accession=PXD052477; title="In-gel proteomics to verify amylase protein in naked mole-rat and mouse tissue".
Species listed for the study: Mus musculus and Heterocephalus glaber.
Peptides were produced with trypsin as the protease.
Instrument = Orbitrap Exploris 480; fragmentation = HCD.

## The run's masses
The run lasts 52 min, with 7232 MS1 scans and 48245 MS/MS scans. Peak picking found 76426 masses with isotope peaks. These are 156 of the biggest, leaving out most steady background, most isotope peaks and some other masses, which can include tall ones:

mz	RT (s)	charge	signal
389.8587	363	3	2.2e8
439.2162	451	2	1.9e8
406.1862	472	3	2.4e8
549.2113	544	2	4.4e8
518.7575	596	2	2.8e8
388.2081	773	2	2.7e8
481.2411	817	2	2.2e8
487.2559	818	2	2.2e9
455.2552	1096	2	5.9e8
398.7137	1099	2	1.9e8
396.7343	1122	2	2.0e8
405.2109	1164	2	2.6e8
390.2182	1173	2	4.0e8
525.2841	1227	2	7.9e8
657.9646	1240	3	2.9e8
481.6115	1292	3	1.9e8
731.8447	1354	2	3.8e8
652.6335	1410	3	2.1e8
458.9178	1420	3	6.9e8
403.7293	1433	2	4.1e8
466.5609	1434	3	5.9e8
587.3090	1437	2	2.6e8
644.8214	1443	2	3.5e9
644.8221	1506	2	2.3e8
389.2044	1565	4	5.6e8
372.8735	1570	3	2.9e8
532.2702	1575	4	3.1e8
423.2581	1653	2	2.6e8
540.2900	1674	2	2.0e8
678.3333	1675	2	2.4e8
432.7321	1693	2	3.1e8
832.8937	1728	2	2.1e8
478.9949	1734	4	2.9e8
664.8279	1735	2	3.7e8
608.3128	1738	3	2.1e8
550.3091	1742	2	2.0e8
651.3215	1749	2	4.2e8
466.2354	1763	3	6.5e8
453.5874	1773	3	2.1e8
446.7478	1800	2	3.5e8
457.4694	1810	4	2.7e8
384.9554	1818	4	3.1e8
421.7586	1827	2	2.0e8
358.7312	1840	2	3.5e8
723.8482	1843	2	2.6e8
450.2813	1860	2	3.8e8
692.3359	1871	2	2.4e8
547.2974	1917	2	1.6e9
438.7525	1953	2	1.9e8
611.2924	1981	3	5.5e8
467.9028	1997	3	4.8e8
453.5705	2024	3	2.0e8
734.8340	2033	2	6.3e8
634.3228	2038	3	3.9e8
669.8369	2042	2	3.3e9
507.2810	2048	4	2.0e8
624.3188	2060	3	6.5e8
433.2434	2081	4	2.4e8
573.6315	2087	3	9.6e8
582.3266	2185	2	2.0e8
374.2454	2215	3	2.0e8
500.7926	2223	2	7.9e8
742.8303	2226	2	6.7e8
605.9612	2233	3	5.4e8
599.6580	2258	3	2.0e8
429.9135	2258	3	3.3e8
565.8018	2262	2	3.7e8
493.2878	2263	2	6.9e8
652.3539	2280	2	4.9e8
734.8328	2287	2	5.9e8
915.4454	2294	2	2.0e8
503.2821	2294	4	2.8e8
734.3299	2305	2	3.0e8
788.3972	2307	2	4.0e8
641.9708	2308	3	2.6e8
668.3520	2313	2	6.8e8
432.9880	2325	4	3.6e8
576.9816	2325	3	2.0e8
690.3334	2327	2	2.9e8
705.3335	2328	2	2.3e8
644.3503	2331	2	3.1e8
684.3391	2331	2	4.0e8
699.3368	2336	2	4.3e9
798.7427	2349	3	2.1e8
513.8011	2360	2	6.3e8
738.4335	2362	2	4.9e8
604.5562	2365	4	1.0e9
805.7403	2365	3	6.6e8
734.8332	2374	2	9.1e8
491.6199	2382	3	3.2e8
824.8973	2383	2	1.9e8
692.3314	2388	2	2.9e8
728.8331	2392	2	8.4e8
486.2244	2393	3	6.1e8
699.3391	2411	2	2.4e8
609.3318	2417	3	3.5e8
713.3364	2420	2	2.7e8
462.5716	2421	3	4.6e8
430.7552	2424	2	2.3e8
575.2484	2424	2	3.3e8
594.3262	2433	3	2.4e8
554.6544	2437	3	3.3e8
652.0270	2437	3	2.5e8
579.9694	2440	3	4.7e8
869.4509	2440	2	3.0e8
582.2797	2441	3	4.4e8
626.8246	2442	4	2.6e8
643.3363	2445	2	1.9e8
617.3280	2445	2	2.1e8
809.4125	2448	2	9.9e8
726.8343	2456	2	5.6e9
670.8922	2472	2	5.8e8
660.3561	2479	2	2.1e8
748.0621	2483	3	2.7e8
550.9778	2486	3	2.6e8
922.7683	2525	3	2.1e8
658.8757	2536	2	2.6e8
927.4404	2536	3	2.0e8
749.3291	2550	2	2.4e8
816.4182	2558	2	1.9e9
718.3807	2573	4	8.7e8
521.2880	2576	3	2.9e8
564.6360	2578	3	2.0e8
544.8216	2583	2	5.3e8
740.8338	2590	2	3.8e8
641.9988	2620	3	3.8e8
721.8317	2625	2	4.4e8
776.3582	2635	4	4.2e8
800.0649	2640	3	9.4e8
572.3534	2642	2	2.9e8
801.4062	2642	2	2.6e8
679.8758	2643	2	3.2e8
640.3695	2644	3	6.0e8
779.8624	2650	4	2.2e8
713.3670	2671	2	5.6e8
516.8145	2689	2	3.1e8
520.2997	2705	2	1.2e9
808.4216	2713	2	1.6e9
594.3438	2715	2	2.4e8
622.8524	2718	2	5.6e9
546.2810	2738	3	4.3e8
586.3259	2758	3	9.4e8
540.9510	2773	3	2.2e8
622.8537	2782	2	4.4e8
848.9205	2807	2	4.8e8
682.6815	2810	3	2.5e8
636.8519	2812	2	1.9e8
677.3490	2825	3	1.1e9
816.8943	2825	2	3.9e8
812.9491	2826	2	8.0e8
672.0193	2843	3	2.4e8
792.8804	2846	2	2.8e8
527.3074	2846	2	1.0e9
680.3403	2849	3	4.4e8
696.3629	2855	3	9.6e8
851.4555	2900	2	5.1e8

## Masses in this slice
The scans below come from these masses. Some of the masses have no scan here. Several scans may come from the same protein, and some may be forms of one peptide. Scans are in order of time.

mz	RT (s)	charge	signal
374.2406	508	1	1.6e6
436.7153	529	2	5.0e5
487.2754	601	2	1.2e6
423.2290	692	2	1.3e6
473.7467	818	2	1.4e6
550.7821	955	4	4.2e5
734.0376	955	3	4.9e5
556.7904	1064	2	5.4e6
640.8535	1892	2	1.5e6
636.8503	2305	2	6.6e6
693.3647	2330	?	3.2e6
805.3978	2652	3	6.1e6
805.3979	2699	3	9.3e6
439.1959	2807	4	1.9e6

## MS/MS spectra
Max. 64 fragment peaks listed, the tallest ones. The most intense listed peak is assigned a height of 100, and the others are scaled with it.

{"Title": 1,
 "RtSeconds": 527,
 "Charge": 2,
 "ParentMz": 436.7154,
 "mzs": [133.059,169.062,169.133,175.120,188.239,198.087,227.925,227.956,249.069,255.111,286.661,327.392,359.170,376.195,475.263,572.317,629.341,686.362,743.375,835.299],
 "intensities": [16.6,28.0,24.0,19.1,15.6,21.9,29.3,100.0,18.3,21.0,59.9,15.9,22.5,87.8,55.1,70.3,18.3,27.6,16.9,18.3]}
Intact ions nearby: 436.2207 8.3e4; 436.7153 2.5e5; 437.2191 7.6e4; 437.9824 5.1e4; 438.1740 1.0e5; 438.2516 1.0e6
Marked peaks: 175.120 y1 +R, 376.195 y3 +NS, 475.263 y4 +V, 572.317 y5 +P, 286.661 y5++, 629.341 y6 +G, 686.362 y7 +G, 743.375 y8 +G, 359.170 y3-NH3, 169.062 b2-H2O
Best hit: EGGGPVNSR
Match confidence: near certain, 99%

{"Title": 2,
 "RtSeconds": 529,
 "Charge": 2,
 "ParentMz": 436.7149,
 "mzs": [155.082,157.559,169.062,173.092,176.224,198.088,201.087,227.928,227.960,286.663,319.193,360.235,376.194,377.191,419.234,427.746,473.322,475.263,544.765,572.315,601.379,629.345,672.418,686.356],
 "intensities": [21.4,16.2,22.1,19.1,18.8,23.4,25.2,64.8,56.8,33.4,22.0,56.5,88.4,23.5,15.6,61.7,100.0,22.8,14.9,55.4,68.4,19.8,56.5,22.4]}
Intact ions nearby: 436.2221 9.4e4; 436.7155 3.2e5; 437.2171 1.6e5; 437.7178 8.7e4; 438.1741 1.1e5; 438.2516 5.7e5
Same precursor as scan 1 and at about the same time. The peaks in common include that scan's y3, y4, y5, y5++, y6 and y7.
Marked peaks: 376.194 y3 +NSR, 475.263 y4 +V, 572.315 y5 +P, 286.663 y5++, 629.345 y6 +G, 686.356 y7 +G, 169.062 b2-H2O
Best hit: EGGGPVNSR
Match confidence: near certain, 99%

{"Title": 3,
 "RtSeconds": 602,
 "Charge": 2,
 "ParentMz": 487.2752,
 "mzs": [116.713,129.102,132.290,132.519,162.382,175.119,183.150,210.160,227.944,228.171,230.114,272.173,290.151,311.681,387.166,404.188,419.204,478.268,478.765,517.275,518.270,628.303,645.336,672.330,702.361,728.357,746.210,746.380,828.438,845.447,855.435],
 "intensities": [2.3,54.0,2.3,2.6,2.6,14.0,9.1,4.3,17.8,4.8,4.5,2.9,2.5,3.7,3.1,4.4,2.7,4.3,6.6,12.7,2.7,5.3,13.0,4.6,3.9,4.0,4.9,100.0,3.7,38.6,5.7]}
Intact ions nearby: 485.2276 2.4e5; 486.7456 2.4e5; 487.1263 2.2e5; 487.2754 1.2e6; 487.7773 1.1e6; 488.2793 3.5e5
Marked peaks: 175.119 y1 +R, 290.151 y2 +D, 404.188 y3 +N, 517.275 y4 +I, 645.336 y5 +Q, 746.380 y6 +T, 845.447 y7 +V, 228.171 b2 +KV, 387.166 y3-NH3, 628.303 y5-NH3, 210.160 b2-H2O, 478.268 precursor-H2O++, 478.765 precursor-NH3++, 230.114 internal TQ
Best hit: KVTQINDR
Match confidence: near certain, 99%

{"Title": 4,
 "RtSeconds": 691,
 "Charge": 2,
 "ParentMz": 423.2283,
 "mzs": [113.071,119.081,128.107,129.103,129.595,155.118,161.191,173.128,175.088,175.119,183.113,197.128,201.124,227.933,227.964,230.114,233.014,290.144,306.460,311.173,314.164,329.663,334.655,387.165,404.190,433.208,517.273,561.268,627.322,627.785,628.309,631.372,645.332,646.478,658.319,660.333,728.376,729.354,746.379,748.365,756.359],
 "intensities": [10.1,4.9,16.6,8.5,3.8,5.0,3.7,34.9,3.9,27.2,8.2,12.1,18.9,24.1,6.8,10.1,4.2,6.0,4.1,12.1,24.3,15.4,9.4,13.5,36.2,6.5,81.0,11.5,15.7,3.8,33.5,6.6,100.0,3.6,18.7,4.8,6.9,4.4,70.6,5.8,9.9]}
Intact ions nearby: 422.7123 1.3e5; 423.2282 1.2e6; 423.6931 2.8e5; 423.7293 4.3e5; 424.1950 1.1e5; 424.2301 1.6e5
Relative to scan 3, the neutral mass is about 128.09 Da lighter. Shared peaks include scan 3's y1, y2, y3, y4, y5 and y6.
Marked peaks: 175.119 y1 +R, 290.144 y2 +D, 404.190 y3 +N, 517.273 y4 +I, 645.332 y5 +Q, 746.379 y6 +T, 201.124 b2 +VT, 387.165 y3-NH3, 627.322 y5-H2O, 628.309 y5-NH3, 314.164 y5-H2O++, 728.376 y6-H2O, 729.354 y6-NH3, 183.113 b2-H2O, 311.173 b3-H2O, 173.128 a2, 230.114 internal TQ
Best hit: VTQINDR
Match confidence: near certain, 99%

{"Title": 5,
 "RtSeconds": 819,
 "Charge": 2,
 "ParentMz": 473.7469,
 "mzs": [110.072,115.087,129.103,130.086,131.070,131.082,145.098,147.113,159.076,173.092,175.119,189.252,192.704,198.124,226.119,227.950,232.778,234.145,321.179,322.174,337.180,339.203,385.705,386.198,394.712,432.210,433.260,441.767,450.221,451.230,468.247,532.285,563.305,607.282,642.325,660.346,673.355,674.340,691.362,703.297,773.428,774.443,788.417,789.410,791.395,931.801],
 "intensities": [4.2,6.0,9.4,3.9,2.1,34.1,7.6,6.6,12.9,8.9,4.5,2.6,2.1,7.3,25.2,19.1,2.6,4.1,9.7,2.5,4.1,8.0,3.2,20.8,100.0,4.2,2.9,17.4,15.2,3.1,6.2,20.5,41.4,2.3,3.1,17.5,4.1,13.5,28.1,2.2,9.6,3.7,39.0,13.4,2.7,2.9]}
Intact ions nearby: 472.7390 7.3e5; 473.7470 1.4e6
Marked peaks: 147.113 y1 +K, 234.145 y2 +S, 321.179 y3 +S, 450.221 y4 +E, 563.305 y5 +I, 691.362 y6 +Q, 788.417 y7 +P, 394.712 y7++, 159.076 b2 +SA, 129.103 y1-H2O, 130.086 y1-NH3, 432.210 y4-H2O, 673.355 y6-H2O, 674.340 y6-NH3, 337.180 y6-H2O++, 385.705 y7-H2O++, 386.198 y7-NH3++, 131.082 a2, 198.124 internal PQ-CO, 226.119 internal PQ, 339.203 internal PQI, 468.247 internal PQIE
Best hit: SAPQIESSK
Match confidence: near certain, 99%

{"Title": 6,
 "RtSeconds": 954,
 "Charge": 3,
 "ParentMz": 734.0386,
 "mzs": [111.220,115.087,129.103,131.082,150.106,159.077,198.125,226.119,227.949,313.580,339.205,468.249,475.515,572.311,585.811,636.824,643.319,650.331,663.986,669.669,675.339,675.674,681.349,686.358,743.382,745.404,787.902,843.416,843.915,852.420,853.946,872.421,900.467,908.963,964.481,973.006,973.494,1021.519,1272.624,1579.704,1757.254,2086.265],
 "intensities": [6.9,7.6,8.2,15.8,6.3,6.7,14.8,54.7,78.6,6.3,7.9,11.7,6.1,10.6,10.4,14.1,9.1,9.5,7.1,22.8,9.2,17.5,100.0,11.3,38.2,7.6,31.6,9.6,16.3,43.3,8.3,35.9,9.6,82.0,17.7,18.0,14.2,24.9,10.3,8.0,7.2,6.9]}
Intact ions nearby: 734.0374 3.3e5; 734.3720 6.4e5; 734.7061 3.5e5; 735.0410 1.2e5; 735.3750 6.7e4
Against scan 1, the neutral mass is about 1327.68 Da heavier. The peaks in common include scan 1's y5, y7 and y8.
Marked peaks: 572.311 y5, 686.358 y7 +GG, 743.382 y8 +G, 872.421 y9 +E, 1272.624 y13, 636.824 y13++, 787.902 y16++ +SSK, 852.420 y17++ +E, 908.963 y18++ +I, 973.006 y19++ +Q, 1021.519 y20++ +P, 681.349 y20+++, 159.077 b2 +SA, 843.416 y17-H2O++, 843.915 y17-NH3++, 964.481 y19-NH3++, 131.082 a2, 198.125 internal PQ-CO, 226.119 internal PQ, 339.205 internal PQI, 468.249 internal PQIE
Best hit: SAPQIESSKGTNKEGGGPVNSR
Match confidence: very likely, 90%

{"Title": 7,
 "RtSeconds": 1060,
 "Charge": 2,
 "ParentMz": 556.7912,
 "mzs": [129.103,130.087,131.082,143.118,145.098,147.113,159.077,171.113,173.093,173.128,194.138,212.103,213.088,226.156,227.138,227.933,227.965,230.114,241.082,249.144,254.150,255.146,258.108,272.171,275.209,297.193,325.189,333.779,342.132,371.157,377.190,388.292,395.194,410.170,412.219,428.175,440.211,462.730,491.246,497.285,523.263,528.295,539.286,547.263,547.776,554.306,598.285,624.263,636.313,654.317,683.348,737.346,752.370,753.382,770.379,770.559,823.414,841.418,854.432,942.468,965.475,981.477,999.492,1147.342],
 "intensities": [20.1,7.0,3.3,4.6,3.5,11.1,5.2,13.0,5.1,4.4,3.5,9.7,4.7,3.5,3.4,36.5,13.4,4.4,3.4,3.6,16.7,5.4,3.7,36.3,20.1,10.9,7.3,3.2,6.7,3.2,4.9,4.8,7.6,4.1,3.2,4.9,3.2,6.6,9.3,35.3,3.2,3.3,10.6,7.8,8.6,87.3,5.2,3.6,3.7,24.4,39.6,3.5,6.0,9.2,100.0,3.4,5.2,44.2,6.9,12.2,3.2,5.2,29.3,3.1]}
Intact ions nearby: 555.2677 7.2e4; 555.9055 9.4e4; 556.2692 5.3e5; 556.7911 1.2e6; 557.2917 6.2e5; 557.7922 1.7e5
Marked peaks: 272.171 y2 +PR, 497.285 y5 +PGA, 554.306 y6 +G, 683.348 y7 +E, 942.468 y10 +TAS, 999.492 y11 +G, 171.113 b2 +LG, 770.379 b9, 841.418 b10 +A, 255.146 y2-NH3, 823.414 y9-H2O, 462.730 y10-H2O++, 981.477 y11-H2O, 491.246 y11-H2O++, 254.150 b3-H2O, 325.189 b4-H2O, 412.219 b5-H2O, 598.285 b7-H2O, 752.370 b9-H2O, 143.118 a2, 547.776 precursor-H2O++, 131.082 internal GT-CO, 145.098 internal TA-CO, 159.077 internal GT, 173.093 internal TA, 212.103 internal GPG, 230.114 internal GTA, 371.157 internal SEGP
Best hit: LGTASEGPGAPR
Match confidence: near certain, 99%

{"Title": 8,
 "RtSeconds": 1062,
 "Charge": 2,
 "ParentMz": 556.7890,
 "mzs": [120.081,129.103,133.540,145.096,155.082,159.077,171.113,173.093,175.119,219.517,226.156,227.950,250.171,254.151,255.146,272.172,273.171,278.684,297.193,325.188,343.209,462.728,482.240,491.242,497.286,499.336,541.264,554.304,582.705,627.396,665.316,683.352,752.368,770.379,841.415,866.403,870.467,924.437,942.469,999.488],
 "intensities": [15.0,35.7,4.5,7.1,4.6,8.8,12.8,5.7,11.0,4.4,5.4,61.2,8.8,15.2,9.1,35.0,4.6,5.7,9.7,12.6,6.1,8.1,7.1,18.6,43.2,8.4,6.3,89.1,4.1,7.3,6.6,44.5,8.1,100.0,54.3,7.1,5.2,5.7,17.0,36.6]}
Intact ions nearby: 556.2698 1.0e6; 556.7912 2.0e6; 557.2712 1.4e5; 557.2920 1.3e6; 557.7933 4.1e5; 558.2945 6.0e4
The same precursor as scan 7 and at about the same time. Shared peaks include scan 7's b9, b10, y2, y5, y6, y7, y10 and y11.
Marked peaks: 175.119 y1 +R, 272.172 y2 +P, 343.209 y3 +A, 497.286 y5 +PG, 554.304 y6 +G, 683.352 y7 +E, 942.469 y10 +TAS, 999.488 y11 +G, 171.113 b2 +LG, 770.379 b9, 841.415 b10 +A, 255.146 y2-NH3, 462.728 y10-H2O++, 491.242 y11-H2O++, 254.151 b3-H2O, 325.188 b4-H2O, 541.264 b6-H2O, 752.368 b9-H2O, 145.096 internal TA-CO, 155.082 internal GP, 159.077 internal GT, 173.093 internal TA
Best hit: LGTASEGPGAPR
Match confidence: near certain, 99%

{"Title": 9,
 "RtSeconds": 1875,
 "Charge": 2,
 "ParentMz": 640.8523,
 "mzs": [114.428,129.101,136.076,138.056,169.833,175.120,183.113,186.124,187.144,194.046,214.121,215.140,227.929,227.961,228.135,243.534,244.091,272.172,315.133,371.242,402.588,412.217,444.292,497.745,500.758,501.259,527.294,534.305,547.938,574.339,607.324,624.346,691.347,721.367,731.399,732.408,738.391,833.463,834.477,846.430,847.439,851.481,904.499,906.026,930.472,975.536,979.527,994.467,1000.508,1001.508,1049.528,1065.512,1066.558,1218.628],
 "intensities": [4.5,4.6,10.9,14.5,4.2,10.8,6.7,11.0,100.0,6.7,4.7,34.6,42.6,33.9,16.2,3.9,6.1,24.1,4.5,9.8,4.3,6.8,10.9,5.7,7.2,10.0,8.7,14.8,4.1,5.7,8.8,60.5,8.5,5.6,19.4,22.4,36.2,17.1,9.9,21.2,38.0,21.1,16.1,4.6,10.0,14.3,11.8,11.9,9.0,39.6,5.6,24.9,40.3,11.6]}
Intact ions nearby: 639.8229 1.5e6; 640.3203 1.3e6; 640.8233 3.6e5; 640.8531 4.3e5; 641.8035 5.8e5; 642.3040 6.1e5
Marked peaks: 175.120 y1 +R, 272.172 y2 +P, 527.294 y5 +PAS, 624.346 y6 +P, 738.391 y7 +N, 851.481 y8 +L, 979.527 y10 +GA, 1066.558 y11 +S, 215.140 b2 +TL, 607.324 y6-NH3, 721.367 y7-NH3, 1049.528 y11-NH3, 412.217 b5-H2O, 833.463 b9-H2O, 904.499 b10-H2O, 187.144 a2, 228.135 internal LN
Best hit: TLSGALNPPASPR
Match confidence: near certain, 99%

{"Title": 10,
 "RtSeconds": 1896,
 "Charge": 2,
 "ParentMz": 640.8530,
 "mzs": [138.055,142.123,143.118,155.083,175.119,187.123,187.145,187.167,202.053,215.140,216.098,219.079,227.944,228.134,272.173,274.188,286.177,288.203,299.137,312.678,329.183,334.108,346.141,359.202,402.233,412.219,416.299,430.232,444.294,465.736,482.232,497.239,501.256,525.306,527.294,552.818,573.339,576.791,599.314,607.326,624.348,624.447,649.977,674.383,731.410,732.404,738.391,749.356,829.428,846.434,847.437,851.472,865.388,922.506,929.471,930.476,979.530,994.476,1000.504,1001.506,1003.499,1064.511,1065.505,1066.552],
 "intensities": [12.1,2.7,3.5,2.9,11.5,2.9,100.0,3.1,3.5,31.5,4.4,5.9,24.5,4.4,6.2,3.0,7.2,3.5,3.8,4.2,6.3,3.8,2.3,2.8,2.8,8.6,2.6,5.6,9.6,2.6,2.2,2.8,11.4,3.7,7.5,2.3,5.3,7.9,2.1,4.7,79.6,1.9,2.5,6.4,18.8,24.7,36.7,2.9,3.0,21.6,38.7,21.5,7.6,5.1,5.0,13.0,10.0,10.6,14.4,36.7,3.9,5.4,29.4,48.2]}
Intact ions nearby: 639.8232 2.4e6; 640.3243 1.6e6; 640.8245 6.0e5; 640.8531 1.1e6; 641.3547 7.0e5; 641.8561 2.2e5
Same precursor as scan 9 and at about the same time. Recurring here: scan 9's b2, y1, y2, y5, y6, y7, y10 and y11.
Marked peaks: 175.119 y1 +R, 272.173 y2 +P, 359.202 y3 +S, 527.294 y5 +PA, 624.348 y6 +P, 312.678 y6++, 738.391 y7 +N, 979.530 y10 +GAL, 1066.552 y11 +S, 215.140 b2 +TL, 430.232 b5 +SGA, 851.472 b9, 922.506 b10 +A, 607.326 y6-NH3, 412.219 b5-H2O, 525.306 b6-H2O, 187.145 a2, 402.233 a5, 216.098 internal SGA, 228.134 internal LN, 329.183 internal LSGA
Best hit: TLSGALNPPASPR
Match confidence: near certain, 99%

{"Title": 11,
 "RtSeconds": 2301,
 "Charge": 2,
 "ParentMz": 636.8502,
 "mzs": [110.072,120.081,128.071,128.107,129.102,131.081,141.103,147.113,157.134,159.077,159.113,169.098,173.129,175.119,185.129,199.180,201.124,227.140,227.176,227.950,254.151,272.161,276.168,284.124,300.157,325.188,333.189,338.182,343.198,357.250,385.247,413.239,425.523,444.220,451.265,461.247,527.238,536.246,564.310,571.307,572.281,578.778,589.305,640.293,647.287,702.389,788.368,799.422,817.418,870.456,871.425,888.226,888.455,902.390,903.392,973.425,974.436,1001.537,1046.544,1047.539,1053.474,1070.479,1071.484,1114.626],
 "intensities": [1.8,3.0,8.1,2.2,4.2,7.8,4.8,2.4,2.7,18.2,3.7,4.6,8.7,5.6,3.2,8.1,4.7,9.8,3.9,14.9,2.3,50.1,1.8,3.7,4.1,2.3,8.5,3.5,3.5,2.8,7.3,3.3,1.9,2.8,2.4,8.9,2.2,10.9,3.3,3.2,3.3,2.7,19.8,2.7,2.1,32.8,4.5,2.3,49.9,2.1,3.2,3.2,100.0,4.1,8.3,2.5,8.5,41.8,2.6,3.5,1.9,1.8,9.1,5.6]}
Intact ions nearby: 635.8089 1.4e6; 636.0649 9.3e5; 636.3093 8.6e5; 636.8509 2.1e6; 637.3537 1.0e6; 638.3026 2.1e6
Marked peaks: 175.119 y1 +R, 276.168 y2 +T, 333.189 y3 +G, 461.247 y4 +Q, 589.305 y5 +Q, 702.389 y6 +I, 817.418 y7 +D, 888.455 y8 +A, 1001.537 y9 +L, 1114.626 y10 +L, 159.077 b2 +SA, 272.161 b3 +L, 385.247 b4 +L, 571.307 b6 +AD, 444.220 y4-NH3, 572.281 y5-NH3, 871.425 y8-NH3, 254.151 b3-H2O, 131.081 a2, 357.250 a4, 157.134 internal AL-CO, 185.129 internal AL, 199.180 internal LL-CO, 227.176 internal LL, 300.157 internal LAD, 413.239 internal LLAD
Best hit: SALLADIQQGTR
Match confidence: near certain, 99%

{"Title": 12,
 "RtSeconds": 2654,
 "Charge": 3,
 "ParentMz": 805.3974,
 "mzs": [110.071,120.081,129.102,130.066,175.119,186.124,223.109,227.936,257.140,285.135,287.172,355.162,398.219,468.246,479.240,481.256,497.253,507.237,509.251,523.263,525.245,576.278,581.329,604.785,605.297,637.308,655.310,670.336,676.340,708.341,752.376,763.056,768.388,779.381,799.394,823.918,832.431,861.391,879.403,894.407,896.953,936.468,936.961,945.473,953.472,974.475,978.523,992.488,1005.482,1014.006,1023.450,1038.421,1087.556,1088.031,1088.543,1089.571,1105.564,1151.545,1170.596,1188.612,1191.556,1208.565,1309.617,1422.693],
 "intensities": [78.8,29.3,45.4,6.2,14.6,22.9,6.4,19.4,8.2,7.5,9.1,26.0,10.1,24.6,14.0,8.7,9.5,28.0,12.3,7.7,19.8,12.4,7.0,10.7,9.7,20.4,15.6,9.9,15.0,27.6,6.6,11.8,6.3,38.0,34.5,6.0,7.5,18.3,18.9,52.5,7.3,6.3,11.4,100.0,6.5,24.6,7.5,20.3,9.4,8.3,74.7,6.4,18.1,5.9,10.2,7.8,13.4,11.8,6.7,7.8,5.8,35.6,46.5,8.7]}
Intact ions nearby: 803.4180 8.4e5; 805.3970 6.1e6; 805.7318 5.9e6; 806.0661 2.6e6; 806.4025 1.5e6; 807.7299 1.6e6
Marked peaks: none made
Best hit: unknown

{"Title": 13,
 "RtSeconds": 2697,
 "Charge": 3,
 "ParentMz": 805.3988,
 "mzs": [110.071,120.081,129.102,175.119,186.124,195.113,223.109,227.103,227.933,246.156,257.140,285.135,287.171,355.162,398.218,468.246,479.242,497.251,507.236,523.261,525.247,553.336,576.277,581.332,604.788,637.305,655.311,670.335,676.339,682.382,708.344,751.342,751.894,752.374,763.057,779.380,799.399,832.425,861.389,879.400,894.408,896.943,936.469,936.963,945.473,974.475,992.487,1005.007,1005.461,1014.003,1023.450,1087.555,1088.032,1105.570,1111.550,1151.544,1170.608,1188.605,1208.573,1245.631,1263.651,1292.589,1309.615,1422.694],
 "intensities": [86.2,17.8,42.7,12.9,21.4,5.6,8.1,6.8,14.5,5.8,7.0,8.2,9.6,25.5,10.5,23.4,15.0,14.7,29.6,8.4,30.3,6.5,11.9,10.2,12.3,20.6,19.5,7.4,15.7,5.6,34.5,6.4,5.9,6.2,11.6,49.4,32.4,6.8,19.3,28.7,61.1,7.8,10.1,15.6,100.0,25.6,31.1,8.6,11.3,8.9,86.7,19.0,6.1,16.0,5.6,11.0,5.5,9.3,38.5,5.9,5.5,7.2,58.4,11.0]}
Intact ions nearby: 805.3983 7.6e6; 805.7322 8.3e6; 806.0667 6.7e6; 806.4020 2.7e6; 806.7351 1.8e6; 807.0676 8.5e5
Marked peaks: none made
Best hit: unidentified

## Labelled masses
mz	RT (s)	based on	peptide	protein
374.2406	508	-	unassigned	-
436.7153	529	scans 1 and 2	EGGGPVNSR	Wipf3
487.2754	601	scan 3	KVTQINDR	Wipf3
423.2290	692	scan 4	VTQINDR	Wipf3
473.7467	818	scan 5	SAPQIESSK	Wipf3
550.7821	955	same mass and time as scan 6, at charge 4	SAPQIESSKGTNKEGGGPVNSR	Wipf3
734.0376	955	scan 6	SAPQIESSKGTNKEGGGPVNSR	Wipf3
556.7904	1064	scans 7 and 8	LGTASEGPGAPR	Wipf3
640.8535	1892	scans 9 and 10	TLSGALNPPASPR	Wipf3
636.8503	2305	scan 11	SALLADIQQGTR	Wipf3
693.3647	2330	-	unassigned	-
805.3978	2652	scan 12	unassigned	-
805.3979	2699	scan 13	unassigned	-
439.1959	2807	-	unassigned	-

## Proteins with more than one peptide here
- Scans 1, 2, 3, 4, 5, 6, 7, 8, 9, 10 and 11: 8 peptides of WAS/WASL-interacting protein family member 3 isoform X1 (Wipf3, A0AAX6SPD0, Heterocephalus glaber). These scans cover residues 47-58, 61-90 and 139-163 of its 532 residues.